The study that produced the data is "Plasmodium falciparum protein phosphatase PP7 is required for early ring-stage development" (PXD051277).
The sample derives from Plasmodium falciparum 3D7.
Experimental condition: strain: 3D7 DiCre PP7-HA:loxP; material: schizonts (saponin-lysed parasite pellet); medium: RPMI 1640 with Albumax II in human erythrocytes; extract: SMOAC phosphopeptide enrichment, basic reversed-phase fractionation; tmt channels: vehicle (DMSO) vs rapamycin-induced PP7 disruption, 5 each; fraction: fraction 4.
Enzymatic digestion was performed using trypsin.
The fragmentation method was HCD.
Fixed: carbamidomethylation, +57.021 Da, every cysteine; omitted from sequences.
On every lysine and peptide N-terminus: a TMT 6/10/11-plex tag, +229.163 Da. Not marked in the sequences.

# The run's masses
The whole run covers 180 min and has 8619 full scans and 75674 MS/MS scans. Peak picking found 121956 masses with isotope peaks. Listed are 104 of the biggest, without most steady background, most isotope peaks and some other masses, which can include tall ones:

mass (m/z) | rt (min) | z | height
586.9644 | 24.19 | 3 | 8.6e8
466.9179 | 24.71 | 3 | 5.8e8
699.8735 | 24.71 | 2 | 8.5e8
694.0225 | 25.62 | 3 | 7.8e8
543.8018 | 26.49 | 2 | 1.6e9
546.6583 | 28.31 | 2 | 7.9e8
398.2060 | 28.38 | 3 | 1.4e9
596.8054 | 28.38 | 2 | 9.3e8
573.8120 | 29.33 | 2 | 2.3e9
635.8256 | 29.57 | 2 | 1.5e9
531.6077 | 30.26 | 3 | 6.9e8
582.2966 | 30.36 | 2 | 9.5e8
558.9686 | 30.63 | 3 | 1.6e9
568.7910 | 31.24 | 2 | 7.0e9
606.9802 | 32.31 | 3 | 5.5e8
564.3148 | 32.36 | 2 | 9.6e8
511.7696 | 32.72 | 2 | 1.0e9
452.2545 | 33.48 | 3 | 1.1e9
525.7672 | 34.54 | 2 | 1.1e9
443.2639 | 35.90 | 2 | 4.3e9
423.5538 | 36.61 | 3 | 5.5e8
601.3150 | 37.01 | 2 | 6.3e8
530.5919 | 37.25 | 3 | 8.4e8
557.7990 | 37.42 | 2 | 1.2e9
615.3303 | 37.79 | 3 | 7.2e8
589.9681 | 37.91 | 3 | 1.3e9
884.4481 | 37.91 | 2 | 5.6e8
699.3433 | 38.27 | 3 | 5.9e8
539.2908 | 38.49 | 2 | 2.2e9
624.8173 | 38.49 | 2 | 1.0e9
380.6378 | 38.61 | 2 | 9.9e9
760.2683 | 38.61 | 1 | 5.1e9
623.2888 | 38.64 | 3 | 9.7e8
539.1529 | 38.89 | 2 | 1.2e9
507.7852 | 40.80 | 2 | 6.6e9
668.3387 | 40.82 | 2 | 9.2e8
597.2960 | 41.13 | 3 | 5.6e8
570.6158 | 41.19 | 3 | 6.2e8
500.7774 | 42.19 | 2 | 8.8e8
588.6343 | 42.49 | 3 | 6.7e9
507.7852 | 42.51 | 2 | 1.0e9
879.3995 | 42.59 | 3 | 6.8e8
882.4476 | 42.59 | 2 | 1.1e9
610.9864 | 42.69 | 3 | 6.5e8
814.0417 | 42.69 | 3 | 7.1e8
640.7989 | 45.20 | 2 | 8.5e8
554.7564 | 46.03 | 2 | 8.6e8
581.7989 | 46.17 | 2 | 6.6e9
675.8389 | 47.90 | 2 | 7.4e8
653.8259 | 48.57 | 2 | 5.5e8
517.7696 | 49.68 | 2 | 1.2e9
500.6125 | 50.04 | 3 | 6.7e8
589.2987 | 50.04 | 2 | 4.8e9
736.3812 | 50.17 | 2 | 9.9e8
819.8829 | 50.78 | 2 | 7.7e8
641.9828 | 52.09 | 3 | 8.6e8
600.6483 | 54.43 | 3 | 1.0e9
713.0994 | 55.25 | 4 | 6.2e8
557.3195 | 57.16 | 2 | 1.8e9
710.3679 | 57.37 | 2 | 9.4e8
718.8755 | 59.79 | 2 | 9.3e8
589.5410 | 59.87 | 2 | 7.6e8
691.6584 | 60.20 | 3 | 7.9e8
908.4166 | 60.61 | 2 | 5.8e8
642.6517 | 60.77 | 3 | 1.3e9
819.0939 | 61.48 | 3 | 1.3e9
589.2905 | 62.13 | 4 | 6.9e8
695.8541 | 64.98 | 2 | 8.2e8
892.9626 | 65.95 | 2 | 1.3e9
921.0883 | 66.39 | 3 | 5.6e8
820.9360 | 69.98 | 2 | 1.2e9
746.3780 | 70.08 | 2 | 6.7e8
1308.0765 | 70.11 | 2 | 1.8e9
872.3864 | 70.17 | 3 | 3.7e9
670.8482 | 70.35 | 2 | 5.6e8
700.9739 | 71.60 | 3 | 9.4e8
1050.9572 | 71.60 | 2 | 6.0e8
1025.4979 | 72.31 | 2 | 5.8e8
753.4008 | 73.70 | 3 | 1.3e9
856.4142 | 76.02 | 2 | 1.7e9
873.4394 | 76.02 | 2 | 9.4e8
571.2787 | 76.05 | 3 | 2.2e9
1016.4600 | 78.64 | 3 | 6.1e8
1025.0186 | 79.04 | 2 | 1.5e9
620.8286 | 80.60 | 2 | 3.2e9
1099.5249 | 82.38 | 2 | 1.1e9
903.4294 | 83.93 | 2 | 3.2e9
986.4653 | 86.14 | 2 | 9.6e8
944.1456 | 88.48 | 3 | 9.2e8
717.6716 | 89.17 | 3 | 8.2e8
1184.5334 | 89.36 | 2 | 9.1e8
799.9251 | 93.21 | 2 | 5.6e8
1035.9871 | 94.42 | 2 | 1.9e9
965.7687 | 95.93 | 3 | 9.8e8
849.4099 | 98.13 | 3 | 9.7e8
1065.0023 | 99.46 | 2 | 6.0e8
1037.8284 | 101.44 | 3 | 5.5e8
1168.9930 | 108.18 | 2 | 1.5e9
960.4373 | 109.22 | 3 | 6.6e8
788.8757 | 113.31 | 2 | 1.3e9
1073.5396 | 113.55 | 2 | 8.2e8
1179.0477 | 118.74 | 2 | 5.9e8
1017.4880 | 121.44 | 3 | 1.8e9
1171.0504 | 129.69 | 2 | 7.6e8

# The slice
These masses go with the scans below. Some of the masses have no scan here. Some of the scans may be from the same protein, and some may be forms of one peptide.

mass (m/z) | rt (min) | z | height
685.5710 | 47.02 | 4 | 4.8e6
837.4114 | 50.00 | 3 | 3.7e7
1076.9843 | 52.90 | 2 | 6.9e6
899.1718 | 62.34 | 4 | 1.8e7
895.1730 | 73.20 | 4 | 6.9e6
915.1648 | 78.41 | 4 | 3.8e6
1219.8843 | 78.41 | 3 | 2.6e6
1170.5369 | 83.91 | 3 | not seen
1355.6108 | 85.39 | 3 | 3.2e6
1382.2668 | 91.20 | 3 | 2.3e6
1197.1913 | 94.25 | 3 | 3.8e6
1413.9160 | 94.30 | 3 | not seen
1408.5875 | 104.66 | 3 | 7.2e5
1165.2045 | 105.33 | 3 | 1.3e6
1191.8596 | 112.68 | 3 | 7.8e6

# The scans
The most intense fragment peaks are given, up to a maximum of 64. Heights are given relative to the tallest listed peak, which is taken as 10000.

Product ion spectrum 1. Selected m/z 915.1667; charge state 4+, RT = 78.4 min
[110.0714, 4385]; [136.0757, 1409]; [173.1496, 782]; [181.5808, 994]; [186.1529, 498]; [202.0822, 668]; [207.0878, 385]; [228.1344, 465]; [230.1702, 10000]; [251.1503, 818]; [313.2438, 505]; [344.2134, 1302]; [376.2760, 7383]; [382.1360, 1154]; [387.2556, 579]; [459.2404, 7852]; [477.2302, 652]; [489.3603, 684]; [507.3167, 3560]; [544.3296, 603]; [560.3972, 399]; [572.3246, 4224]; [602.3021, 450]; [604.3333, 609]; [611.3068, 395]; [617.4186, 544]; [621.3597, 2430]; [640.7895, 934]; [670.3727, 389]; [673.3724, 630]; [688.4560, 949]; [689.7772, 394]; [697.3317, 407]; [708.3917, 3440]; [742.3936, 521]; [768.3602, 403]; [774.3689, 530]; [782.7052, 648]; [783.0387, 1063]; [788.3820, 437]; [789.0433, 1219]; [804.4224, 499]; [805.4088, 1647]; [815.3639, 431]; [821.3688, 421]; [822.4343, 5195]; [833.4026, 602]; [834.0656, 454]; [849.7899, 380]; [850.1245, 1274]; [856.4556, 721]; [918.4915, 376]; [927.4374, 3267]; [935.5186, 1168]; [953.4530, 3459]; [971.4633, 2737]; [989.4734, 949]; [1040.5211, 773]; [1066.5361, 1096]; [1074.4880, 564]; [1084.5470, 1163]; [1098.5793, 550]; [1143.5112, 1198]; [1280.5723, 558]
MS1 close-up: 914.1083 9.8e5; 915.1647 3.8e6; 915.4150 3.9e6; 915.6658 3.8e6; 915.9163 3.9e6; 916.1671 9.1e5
Best hit: NDITS(ph)NDIHS(ph)QKDDNEDYINSNMK (very likely, 95%)
Ions assigned: H immonium 110.0714; Y immonium 136.0757; NS internal 202.0822; IN internal 228.1344; cleaved tag 230.1702; IH internal 251.1503; b1 344.2134; y1 376.2760; ITS(ph) internal 382.1360; b2 459.2404; y2 507.3167; a3 544.3296; b3 572.3246; y3-NH3 604.3333; b9-H3PO4++ 611.3068; y3 621.3597; b4 673.3724; y4 708.3917; b5-H3PO4 742.3936; y5-H2O 804.4224; y5-NH3 805.4088; y5 822.4343; y6-NH3 918.4915; y6 935.5186; b7-H3PO4 971.4633; b8-H3PO4 1084.5470; y7 1098.5793

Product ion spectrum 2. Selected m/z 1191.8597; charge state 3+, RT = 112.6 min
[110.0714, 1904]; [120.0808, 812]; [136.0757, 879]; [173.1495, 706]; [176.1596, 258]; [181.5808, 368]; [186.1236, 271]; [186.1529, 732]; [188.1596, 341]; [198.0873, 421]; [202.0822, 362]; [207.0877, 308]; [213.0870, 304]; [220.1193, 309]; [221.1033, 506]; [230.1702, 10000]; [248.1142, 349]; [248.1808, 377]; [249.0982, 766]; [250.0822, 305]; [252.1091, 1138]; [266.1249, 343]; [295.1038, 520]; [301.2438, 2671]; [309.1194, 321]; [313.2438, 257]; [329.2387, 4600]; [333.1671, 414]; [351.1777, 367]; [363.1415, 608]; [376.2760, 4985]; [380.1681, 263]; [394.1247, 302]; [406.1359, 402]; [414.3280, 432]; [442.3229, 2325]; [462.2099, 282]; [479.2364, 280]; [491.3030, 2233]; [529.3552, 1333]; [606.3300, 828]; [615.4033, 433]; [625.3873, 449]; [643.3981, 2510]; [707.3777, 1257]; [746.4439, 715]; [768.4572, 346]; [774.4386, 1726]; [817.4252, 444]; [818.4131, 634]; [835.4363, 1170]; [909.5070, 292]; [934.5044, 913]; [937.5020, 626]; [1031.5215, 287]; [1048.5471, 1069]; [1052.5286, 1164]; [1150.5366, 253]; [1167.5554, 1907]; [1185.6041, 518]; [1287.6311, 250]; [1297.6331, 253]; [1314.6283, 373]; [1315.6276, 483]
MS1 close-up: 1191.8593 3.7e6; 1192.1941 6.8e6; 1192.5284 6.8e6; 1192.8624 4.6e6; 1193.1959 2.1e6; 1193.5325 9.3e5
Best hit: VISNMYDDFES(ph)NQT(ph)NIQHNVQTDDK (near certain, 99%)
Ions assigned: H immonium 110.0714; F immonium 120.0808; Y immonium 136.0757; SN internal 202.0822; cleaved tag 230.1702; HN internal 252.1091; QH internal 266.1249; a1 301.2438; b1 329.2387; HNV internal 351.1777; y1 376.2760; QHN internal 380.1681; YDD internal 394.1247; a2 414.3280; b2 442.3229; QHNV internal 479.2364; y2 491.3030; b3 529.3552; y3 606.3300; a4 615.4033; b4-H2O 625.3873; b4 643.3981; y4 707.3777; a5 746.4439; b5 774.4386; y5-H2O 817.4252; y5-NH3 818.4131; y5 835.4363; a6 909.5070; y6 934.5044; b6 937.5020; y7-NH3 1031.5215; y7 1048.5471; b7 1052.5286; b8-NH3 1150.5366; b8 1167.5554; y8 1185.6041; b9 1314.6283; b9 isotope 1315.6276

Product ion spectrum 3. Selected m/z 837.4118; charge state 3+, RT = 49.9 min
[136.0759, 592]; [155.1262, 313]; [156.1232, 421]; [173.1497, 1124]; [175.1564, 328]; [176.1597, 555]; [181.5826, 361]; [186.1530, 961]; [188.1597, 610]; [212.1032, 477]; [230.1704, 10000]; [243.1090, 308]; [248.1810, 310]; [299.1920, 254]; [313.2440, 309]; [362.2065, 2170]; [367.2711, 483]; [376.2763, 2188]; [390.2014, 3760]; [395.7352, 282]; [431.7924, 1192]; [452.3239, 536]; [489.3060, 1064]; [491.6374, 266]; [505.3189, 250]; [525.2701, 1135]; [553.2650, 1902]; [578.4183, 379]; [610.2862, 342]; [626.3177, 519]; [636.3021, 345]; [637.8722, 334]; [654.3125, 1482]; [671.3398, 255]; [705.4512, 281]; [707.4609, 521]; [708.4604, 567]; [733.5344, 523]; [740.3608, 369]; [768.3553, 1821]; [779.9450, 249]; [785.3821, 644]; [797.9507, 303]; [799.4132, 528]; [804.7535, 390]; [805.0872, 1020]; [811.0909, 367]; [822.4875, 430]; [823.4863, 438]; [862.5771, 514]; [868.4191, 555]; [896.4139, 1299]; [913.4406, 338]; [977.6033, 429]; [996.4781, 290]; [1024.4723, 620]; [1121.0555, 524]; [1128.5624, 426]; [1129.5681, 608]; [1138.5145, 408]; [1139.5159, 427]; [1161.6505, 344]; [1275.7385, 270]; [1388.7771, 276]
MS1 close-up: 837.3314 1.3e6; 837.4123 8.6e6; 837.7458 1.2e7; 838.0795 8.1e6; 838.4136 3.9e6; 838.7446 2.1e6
Best hit: CYTNQQNLS(ph)DDEKK (near certain, 99%)
Ions assigned: Y immonium 136.0759; cleaved tag 230.1704; NQ internal 243.1090; a1 362.2065; y2++ 367.2711; y1 376.2763; b1 390.2014; y3++ 431.7924; y4++ 489.3060; a2 525.2701; b2 553.2650; a3 626.3177; b3-H2O 636.3021; y7-H3PO4++ 637.8722; b3 654.3125; y2 733.5344; a4 740.3608; b4 768.3553; prec-H3PO4+++ 804.7535; prec-H3PO4+++ isotope 805.0872; y3 862.5771; a5 868.4191; b5 896.4139; y4 977.6033; a6 996.4781; b6 1024.4723; b7 1138.5145; b7 isotope 1139.5159; y6-H3PO4 1161.6505; y8-H3PO4 1388.7771

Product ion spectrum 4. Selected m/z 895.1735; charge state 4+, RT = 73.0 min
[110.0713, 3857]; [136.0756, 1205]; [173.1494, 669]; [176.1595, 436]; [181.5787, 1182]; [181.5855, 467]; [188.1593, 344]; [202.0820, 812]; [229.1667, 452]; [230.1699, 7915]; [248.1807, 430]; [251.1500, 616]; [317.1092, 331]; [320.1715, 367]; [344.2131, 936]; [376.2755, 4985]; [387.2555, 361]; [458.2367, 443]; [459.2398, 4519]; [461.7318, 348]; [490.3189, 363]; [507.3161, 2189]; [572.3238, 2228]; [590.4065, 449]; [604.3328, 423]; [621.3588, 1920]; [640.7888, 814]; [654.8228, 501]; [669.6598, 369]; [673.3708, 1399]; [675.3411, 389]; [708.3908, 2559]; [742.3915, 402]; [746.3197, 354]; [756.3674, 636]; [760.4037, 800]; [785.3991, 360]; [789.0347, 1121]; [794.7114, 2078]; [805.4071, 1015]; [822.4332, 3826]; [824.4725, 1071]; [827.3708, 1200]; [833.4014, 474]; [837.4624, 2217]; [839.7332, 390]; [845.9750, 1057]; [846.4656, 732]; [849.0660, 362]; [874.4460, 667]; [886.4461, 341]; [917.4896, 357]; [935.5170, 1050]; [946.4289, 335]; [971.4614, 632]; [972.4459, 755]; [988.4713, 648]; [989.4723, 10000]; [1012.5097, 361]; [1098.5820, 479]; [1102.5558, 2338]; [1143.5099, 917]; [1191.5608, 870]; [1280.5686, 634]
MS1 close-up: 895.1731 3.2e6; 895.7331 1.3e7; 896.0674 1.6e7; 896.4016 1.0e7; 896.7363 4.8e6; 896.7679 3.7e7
Against scan 1, the neutral mass is about 79.97 Da lighter. The peaks in common include scan 1's b4, y1, y2, y3, y4, y5, y6 and y7.
Best hit: NDITSNDIHS(ph)QKDDNEDYINSNMK (near certain, 99%)
Ions assigned: H immonium 110.0713; Y immonium 136.0756; SN internal 202.0820; cleaved tag 230.1699; IH internal 251.1500; SND internal 317.1092; b1 344.2131; y1 376.2755; b2 459.2398; y2 507.3161; b3 572.3238; y3-NH3 604.3328; y3 621.3588; b10-H3PO4++ 654.8228; b13+++ 669.6598; b4 673.3708; y4 708.3908; b5-H2O 742.3915; b5 760.4037; b16+++ 789.0347; y5-NH3 805.4071; y5 822.4332; b17+++ 827.3708; b6 874.4460; y6 935.5170; b7-H2O 971.4614; b7-NH3 972.4459; b7 989.4723; b14-H3PO4++ 1012.5097; y7 1098.5820; b8 1102.5558; b17-H3PO4++ 1191.5608

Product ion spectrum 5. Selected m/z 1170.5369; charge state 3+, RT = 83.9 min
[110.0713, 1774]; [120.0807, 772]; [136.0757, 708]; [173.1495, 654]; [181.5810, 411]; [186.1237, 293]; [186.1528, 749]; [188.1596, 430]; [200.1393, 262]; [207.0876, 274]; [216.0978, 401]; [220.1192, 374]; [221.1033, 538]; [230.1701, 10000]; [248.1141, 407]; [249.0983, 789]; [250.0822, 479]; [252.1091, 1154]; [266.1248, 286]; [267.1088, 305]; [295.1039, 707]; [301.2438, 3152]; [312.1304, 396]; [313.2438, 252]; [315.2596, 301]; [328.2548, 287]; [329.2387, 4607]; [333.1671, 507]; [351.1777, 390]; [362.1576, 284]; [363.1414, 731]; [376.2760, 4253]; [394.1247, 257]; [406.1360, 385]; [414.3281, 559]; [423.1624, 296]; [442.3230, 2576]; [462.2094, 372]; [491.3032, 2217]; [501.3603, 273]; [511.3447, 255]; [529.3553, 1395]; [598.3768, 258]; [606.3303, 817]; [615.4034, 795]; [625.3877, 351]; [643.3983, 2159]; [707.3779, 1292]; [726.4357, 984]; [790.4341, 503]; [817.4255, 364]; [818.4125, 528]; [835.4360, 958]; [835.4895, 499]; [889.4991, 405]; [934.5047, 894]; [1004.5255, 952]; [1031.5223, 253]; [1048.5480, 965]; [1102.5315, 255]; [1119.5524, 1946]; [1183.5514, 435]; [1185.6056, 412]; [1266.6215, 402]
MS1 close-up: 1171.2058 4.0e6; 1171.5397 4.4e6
Relative to scan 2, this peptide measures about 63.97 Da lighter. The peaks in common include that scan's y1, y2, y3, y4, y5, y6, y7 and y8.
Best hit: VISNM(ox)YDDFES(ph)NQTNIQHNVQTDDK (toss-up, 55%); VISNM(ox)YDDFESNQT(ph)NIQHNVQTDDK (toss-up, 40%)
Localization is not certain.
Ions assigned for the leading candidate: H immonium 110.0713; F immonium 120.0807; Y immonium 136.0757; TN internal 216.0978; cleaved tag 230.1701; HN internal 252.1091; QH internal 266.1248; a1 301.2438; b1 329.2387; HNV internal 351.1777; y1 376.2760; YDD internal 394.1247; a2 414.3281; b2 442.3230; y2 491.3032; a3 501.3603; b3-H2O 511.3447; b3 529.3553; y3 606.3303; a4 615.4034; b4-H2O 625.3877; b4 643.3983; y4 707.3779; b5-CH4SO 726.4357; b5 790.4341; y5-H2O 817.4255; y5-NH3 818.4125; y5 835.4360; b6-CH4SO 889.4991; y6 934.5047; b7-CH4SO 1004.5255; y7-NH3 1031.5223; y7 1048.5480; b8-CH4SO 1119.5524; b8 1183.5514; y8 1185.6056; b9-CH4SO 1266.6215

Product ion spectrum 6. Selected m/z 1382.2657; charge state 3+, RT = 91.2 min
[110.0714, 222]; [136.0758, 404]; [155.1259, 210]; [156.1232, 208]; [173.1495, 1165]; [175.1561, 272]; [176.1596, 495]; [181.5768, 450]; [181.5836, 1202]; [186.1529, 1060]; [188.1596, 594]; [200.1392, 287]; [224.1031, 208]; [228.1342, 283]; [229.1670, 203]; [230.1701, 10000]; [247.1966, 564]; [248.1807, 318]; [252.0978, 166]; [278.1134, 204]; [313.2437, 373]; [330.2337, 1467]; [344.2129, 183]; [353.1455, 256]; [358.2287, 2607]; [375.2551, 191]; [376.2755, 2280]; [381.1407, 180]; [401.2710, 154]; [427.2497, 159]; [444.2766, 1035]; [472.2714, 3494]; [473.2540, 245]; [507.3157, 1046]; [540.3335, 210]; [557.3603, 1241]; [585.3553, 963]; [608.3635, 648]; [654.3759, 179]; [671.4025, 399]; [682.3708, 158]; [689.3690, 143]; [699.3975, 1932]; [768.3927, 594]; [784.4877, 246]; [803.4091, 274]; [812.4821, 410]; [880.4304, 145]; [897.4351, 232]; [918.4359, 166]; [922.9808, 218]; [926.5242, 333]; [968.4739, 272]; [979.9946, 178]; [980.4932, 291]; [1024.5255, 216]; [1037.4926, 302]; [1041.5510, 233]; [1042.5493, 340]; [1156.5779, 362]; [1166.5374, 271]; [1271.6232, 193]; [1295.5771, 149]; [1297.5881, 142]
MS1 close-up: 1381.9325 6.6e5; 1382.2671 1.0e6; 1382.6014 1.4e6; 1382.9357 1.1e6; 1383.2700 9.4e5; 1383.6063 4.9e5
Best hit: QNINLNDDNTKDDAS(ph)NYNYEES(ph)AECTMK selected as M+1 (toss-up, 45%); QNINLNDDNTKDDASNY(ph)NYEES(ph)AECTMK selected as M+1 (long shot, 30%); QNINLNDDNTKDDASNYNY(ph)EES(ph)AECTMK selected as M+1 (long shot, 20%)
Localization is not certain.
Ions assigned for the leading candidate: Y immonium 136.0758; NI-CO internal 200.1392; NI internal 228.1342; cleaved tag 230.1701; NY internal 278.1134; a1 330.2337; b1 358.2287; y1 376.2755; a2 444.2766; b2 472.2714; y2 507.3157; a3 557.3603; b3 585.3553; y3 608.3635; a4 671.4025; b4-NH3 682.3708; TKDD internal 689.3690; b4 699.3975; y4 768.3927; a5 784.4877; b5 812.4821; y5 897.4351; b6 926.5242; y6 968.4739; b13++ 979.9946; b13++ isotope 980.4932; b7-NH3 1024.5255; y7-H3PO4 1037.4926; b7 1041.5510; b7 isotope 1042.5493; b8 1156.5779; y8-H3PO4 1166.5374; y9-H3PO4 1295.5771

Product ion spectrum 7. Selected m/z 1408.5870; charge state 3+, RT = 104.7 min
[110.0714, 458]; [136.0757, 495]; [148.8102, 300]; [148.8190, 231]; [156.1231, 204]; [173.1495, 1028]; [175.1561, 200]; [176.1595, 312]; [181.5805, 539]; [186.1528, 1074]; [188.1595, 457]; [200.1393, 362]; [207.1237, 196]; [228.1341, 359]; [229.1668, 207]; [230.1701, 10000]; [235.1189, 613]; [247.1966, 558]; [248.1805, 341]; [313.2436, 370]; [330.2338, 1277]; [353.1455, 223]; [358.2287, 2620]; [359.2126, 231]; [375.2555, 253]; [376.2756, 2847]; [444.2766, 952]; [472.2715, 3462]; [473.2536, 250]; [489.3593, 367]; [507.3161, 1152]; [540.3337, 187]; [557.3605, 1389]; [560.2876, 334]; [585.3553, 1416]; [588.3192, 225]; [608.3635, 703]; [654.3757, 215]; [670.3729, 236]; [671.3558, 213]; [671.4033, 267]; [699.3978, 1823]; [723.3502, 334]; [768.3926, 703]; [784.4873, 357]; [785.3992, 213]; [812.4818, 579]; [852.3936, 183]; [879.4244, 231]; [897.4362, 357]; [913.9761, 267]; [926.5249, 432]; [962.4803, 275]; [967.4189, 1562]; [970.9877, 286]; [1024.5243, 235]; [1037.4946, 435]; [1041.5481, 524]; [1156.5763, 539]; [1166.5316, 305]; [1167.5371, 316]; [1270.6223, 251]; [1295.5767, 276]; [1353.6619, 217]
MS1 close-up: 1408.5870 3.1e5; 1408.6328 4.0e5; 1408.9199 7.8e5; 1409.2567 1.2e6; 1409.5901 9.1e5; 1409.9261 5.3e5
Best hit: QNINLNDDNT(ph)KDDAS(ph)NYNYEES(ph)AECTMK (toss-up, 40%); QNINLNDDNT(ph)KDDASNY(ph)NYEES(ph)AECTMK (long shot, 30%); QNINLNDDNT(ph)KDDASNYNY(ph)EES(ph)AECTMK (long shot, 20%)
Localization is not certain.
Ions assigned for the leading candidate: Y immonium 136.0757; NI-CO internal 200.1393; NI internal 228.1341; cleaved tag 230.1701; a1 330.2338; b1 358.2287; y1 376.2756; a2 444.2766; b2 472.2715; y2 507.3161; a3 557.3605; b3 585.3553; KDD internal 588.3192; y3 608.3635; a4 671.4033; b4 699.3978; y4 768.3926; a5 784.4873; b5 812.4818; y5-H2O 879.4244; y5 897.4362; b6 926.5249; b13-H3PO4++ 970.9877; b7-NH3 1024.5243; y7-H3PO4 1037.4946; b7 1041.5481; b8 1156.5763; y8-H3PO4 1166.5316; y8-H3PO4 isotope 1167.5371; b9 1270.6223; y9-H3PO4 1295.5767; b10-H3PO4 1353.6619

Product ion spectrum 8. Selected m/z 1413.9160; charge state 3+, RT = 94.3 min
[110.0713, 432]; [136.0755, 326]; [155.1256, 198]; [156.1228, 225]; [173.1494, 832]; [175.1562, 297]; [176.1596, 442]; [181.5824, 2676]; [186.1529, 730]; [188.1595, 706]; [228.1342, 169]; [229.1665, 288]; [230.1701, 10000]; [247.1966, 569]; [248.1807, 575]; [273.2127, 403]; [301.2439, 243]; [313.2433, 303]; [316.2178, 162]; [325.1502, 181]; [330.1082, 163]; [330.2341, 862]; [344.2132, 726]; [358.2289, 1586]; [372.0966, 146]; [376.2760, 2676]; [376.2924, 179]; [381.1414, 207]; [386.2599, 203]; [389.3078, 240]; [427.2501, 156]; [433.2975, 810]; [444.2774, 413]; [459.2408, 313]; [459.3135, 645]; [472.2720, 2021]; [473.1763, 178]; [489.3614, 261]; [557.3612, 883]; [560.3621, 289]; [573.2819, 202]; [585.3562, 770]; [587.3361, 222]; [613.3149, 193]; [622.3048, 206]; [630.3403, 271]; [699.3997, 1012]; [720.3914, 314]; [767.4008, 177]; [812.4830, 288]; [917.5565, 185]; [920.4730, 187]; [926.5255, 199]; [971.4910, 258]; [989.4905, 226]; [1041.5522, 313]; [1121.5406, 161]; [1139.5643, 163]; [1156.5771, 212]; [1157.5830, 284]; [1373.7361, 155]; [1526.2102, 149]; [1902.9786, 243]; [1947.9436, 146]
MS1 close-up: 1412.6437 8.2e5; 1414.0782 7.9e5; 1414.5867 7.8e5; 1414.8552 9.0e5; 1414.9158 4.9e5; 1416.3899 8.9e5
Best hit: QNINLNDDNTKDDAS(ph)NYNY(ph)EES(ph)AECTM(ox)K (long shot, 10%); QNINLNDDNTKDDASNYNY(ph)EES(ph)AECT(ph)M(ox)K (long shot, 10%); QNINLNDDNTKDDAS(ph)NYNYEES(ph)AECT(ph)M(ox)K (long shot, 5%); QNINLNDDNT(ph)KDDAS(ph)NYNYEES(ph)AECTM(ox)K (long shot, 5%); another sequence or form (likely, 70%)
Localization is not certain.
Ions assigned for the leading candidate: Y immonium 136.0755; cleaved tag 230.1701; a1 330.2341; b1 358.2289; y1 376.2760; a2 444.2774; y2-CH4SO 459.3135; b2 472.2720; a3 557.3612; y3-CH4SO 560.3621; b3 585.3562; b4 699.3997; y4-CH4SO 720.3914; b5 812.4830; y6-CH4SO 920.4730; b6 926.5255; b7 1041.5522; b8 1156.5771; b8 isotope 1157.5830

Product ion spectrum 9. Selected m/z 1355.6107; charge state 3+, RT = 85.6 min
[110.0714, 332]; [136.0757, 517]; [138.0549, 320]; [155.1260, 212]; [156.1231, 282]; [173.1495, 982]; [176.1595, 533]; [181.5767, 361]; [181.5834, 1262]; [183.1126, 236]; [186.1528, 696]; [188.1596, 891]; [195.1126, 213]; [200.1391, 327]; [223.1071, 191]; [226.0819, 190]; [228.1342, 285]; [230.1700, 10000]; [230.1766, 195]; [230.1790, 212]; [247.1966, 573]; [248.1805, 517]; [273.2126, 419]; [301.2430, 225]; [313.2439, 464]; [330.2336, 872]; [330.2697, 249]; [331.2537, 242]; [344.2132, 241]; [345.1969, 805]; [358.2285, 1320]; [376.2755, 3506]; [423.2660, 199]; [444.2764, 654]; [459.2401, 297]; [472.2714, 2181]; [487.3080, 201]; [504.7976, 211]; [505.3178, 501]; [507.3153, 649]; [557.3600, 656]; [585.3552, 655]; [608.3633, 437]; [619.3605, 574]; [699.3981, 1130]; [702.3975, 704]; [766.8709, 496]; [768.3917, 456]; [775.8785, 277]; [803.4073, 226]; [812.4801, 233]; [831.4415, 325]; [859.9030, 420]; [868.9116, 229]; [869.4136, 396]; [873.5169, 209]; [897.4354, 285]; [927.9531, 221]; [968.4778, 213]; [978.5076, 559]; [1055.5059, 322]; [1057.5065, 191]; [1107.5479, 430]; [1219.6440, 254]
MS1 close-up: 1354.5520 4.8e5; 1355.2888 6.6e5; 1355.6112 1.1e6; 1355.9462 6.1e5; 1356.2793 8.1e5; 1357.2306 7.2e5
Best hit: QNINLNDDNTKDDASNYNY(ph)EESAECTMK selected as M+1 (long shot, 35%); QNINLNDDNTKDDASNY(ph)NYEESAECTMK selected as M+1 (long shot, 25%); QNINLNDDNTKDDAS(ph)NYNYEESAECTMK selected as M+1 (long shot, 20%); QNINLNDDNT(ph)KDDASNYNYEESAECTMK selected as M+1 (long shot, 5%); another sequence or form (long shot, 15%)
Localization is not certain.
Ions assigned for the leading candidate: Y immonium 136.0757; cleaved tag 230.1700; a1 330.2336; b1 358.2285; y1 376.2755; a2 444.2764; b2 472.2714; y2 507.3153; a3 557.3600; b3 585.3552; y3 608.3633; b4 699.3981; y4 768.3917; b5 812.4801; y5 897.4354; y6 968.4778; y7 1055.5059

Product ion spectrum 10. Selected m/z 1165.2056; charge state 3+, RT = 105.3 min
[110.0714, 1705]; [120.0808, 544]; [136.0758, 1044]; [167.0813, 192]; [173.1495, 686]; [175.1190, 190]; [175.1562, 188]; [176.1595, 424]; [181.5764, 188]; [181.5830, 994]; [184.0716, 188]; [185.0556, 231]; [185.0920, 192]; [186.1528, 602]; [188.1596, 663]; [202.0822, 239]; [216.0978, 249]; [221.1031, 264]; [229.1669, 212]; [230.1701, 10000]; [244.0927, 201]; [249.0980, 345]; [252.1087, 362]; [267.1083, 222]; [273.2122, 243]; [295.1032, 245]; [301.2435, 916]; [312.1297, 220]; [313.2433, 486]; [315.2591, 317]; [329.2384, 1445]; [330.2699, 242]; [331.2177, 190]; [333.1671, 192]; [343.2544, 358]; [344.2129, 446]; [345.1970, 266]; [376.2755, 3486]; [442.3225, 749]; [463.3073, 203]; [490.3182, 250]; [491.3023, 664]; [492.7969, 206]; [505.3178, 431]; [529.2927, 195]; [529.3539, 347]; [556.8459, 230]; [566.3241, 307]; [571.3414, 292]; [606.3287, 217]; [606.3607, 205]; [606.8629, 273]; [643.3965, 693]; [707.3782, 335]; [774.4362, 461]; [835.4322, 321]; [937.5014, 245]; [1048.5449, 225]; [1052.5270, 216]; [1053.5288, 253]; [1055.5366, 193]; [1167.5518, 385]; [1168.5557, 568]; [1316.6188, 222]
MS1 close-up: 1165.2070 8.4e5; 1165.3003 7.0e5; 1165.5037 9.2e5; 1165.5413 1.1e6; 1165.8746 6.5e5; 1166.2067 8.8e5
Against scan 2, the neutral mass is about 79.96 Da lighter. The peaks in common include that scan's b7, b8, y1, y2, y3, y4, y5 and y7.
Best hit: VISNMYDDFES(ph)NQTNIQHNVQTDDK (toss-up, 55%); VISNMYDDFESNQT(ph)NIQHNVQTDDK (toss-up, 40%)
Localization is not certain.
Ions assigned for the leading candidate: H immonium 110.0714; F immonium 120.0808; Y immonium 136.0758; cleaved tag 230.1701; a1 301.2435; b1 329.2384; y1 376.2755; b2 442.3225; y2 491.3023; b3 529.3539; y3 606.3287; b4 643.3965; y4 707.3782; b5 774.4362; y5 835.4322; b6 937.5014; y7 1048.5449; b7 1052.5270; b7 isotope 1053.5288; b8 1167.5518

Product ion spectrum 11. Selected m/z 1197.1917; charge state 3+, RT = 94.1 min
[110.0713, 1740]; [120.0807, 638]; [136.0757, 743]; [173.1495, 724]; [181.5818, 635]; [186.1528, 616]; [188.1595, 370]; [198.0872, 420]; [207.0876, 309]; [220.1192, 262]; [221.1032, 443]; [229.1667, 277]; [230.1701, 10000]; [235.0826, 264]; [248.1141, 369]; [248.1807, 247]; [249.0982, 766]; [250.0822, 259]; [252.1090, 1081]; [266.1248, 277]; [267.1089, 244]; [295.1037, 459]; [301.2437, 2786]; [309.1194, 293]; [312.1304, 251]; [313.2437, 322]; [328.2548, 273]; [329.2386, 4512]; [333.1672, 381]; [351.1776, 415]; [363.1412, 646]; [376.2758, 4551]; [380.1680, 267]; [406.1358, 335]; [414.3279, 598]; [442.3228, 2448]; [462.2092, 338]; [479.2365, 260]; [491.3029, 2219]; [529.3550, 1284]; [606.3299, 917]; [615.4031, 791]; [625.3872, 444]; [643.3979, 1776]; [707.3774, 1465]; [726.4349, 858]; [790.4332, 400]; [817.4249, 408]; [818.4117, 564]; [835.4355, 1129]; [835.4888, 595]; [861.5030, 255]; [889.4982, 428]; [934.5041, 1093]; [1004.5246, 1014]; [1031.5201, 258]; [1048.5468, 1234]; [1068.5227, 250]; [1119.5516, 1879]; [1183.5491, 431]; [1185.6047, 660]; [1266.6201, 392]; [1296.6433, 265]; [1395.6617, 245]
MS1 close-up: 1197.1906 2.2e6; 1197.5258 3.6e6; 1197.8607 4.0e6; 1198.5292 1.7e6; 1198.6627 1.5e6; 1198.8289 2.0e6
Compared with scan 2, the neutral mass is about 16.00 Da heavier. Recurring here: that scan's y1, y2, y3, y4, y5, y6, y7 and y8. Moved by the same mass: that scan's b5 to 790.4332, b7 to 1068.5227, b8 to 1183.5491.
Best hit: VISNM(ox)YDDFES(ph)NQT(ph)NIQHNVQTDDK (near certain, 99%)
Ions assigned: H immonium 110.0713; F immonium 120.0807; Y immonium 136.0757; cleaved tag 230.1701; HN internal 252.1090; QH internal 266.1248; a1 301.2437; b1 329.2386; HNV internal 351.1776; y1 376.2758; QHN internal 380.1680; a2 414.3279; b2 442.3228; QHNV internal 479.2365; y2 491.3029; b3 529.3550; y3 606.3299; a4 615.4031; b4-H2O 625.3872; b4 643.3979; y4 707.3774; b5-CH4SO 726.4349; b5 790.4332; y5-H2O 817.4249; y5-NH3 818.4117; y5 835.4355; b6-CH4SO 889.4982; y6 934.5041; b7-CH4SO 1004.5246; y7-NH3 1031.5201; y7 1048.5468; b7 1068.5227; b8-CH4SO 1119.5516; b8 1183.5491; y8 1185.6047; b9-CH4SO 1266.6201; y9-NH3 1296.6433; b10-CH4SO 1395.6617

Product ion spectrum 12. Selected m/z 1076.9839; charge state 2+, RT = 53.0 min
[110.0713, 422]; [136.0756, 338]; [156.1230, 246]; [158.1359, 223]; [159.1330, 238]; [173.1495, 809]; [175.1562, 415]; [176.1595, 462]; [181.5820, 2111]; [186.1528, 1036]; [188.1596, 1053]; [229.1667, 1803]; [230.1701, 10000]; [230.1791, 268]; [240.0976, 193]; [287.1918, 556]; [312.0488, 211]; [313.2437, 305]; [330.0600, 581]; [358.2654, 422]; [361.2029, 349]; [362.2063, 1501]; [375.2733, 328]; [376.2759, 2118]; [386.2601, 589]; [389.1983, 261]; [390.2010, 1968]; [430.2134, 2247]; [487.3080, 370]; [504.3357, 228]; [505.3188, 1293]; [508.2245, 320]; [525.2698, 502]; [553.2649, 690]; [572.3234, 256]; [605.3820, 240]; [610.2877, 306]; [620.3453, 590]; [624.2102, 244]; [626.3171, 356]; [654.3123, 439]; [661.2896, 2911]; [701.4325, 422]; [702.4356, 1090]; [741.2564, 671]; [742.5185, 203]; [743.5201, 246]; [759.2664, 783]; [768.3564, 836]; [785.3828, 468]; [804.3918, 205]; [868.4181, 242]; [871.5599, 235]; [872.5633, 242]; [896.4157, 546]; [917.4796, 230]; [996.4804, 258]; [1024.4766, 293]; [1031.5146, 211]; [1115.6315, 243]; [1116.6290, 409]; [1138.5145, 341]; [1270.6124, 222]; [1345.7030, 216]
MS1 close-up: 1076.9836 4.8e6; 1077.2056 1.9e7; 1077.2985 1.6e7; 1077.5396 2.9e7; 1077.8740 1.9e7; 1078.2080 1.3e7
Relative to scan 3, this peptide measures about 357.26 Da lighter. Shared peaks include that scan's b1, b2, b3, b4, b5, b6, b7 and y1. Moved by the same mass: that scan's y3 to 505.3188 (y2 here), y4 to 620.3453 (y3 here).
Best hit: CYTNQQNLS(ph)DDEK (near certain, 99%)
Ions assigned: Y immonium 136.0756; cleaved tag 230.1701; y1-H2O 358.2654; a1 362.2063; y1 376.2759; b1 390.2010; y2-H2O 487.3080; y2 505.3188; a2 525.2698; b2 553.2649; y3 620.3453; a3 626.3171; b3 654.3123; b4 768.3564; y5-H3PO4 804.3918; a5 868.4181; b5 896.4157; y6-H3PO4 917.4796; a6 996.4804; b6 1024.4766; y7-H3PO4 1031.5146; b7 1138.5145

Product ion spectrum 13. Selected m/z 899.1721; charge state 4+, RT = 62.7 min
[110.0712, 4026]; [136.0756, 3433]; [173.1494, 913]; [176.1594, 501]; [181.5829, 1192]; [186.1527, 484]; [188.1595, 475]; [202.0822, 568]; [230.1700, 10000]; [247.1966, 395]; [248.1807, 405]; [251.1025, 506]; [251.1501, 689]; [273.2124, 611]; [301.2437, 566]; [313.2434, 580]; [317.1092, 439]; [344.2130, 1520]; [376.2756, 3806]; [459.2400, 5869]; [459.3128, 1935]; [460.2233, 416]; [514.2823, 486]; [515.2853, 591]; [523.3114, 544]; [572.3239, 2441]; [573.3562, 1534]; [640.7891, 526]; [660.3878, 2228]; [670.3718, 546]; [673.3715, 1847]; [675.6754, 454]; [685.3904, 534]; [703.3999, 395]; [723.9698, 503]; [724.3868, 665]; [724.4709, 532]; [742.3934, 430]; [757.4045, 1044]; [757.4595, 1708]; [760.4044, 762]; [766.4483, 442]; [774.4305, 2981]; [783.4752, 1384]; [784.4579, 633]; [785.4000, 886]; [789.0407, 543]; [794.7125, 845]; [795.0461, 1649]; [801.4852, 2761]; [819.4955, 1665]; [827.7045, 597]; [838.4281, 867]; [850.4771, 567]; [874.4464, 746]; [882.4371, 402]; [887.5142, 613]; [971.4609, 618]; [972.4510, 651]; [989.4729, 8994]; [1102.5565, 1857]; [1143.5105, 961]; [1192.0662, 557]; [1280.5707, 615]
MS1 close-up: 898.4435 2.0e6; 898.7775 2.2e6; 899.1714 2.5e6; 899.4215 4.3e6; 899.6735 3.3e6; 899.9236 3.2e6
Against scan 4, this peptide measures about 15.99 Da heavier. Recurring here: scan 4's b2, b3, b4, b5, b6, b7, b8 and y1. Moved by the same mass: scan 4's y2 to 523.3114, y4 to 724.3868, y5 to 838.4281.
Best hit: NDITSNDIHS(ph)QKDDNEDYINSNM(ox)K (likely, 80%); NDITSNDIHSQKDDNEDY(ph)INSNM(ox)K (long shot, 15%)
Localization is not certain.
Ions assigned for the leading candidate: H immonium 110.0712; Y immonium 136.0756; SN internal 202.0822; cleaved tag 230.1700; IH internal 251.1501; SND internal 317.1092; b1 344.2130; y1 376.2756; b2 459.2400; y2-CH4SO 459.3128; y2 523.3114; b3 572.3239; y3-CH4SO 573.3562; y4-CH4SO 660.3878; b4 673.3715; y4 724.3868; b5-H2O 742.3934; b5 760.4044; y5-CH4SO 774.4305; y5 838.4281; b6 874.4464; y6-CH4SO 887.5142; b7-H2O 971.4609; b7-NH3 972.4510; b7 989.4729; b8 1102.5565

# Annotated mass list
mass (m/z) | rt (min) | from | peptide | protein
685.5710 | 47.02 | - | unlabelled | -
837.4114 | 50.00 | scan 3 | CYTNQQNLS(ph)DDEKK | MCL1 domain-containing protein, putative (Q8IER6)
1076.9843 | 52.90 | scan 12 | CYTNQQNLS(ph)DDEK | MCL1 domain-containing protein, putative (Q8IER6)
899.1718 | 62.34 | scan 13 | NDITSNDIHS(ph)QKDDNEDYINSNM(ox)K (site uncertain) | MCL1 domain-containing protein, putative (Q8IER6)
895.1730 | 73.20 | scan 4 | NDITSNDIHS(ph)QKDDNEDYINSNMK | MCL1 domain-containing protein, putative (Q8IER6)
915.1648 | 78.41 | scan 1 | NDITS(ph)NDIHS(ph)QKDDNEDYINSNMK | MCL1 domain-containing protein, putative (Q8IER6)
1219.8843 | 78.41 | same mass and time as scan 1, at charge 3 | NDITS(ph)NDIHS(ph)QKDDNEDYINSNMK | MCL1 domain-containing protein, putative (Q8IER6)
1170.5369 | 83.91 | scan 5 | VISNM(ox)YDDFES(ph)NQTNIQHNVQTDDK (site uncertain) | MCL1 domain-containing protein, putative (Q8IER6)
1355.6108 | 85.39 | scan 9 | QNINLNDDNTKDDASNYNY(ph)EESAECTMK selected as M+1 (site uncertain) | MCL1 domain-containing protein, putative (Q8IER6)
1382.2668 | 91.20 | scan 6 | QNINLNDDNTKDDAS(ph)NYNYEES(ph)AECTMK selected as M+1 (site uncertain) | MCL1 domain-containing protein, putative (Q8IER6)
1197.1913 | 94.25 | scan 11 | VISNM(ox)YDDFES(ph)NQT(ph)NIQHNVQTDDK | MCL1 domain-containing protein, putative (Q8IER6)
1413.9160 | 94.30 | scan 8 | QNINLNDDNTKDDAS(ph)NYNY(ph)EES(ph)AECTM(ox)K (only a guess) | MCL1 domain-containing protein, putative (Q8IER6), if the peptide is right
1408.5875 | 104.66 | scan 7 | QNINLNDDNT(ph)KDDAS(ph)NYNYEES(ph)AECTMK (site uncertain) | MCL1 domain-containing protein, putative (Q8IER6)
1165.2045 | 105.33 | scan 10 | VISNMYDDFES(ph)NQTNIQHNVQTDDK (site uncertain) | MCL1 domain-containing protein, putative (Q8IER6)
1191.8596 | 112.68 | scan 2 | VISNMYDDFES(ph)NQT(ph)NIQHNVQTDDK | MCL1 domain-containing protein, putative (Q8IER6)

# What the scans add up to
- Scans 1, 2, 3, 4, 5, 6, 7, 9, 10, 11, 12 and 13: 5 peptides of MCL1 domain-containing protein, putative (PF3D7_1305000, Q8IER6). These scans cover residues 616-643, 663-687, 1063-1086 and 1393-1406 of its 1479 residues. Scan 8 may belong here too.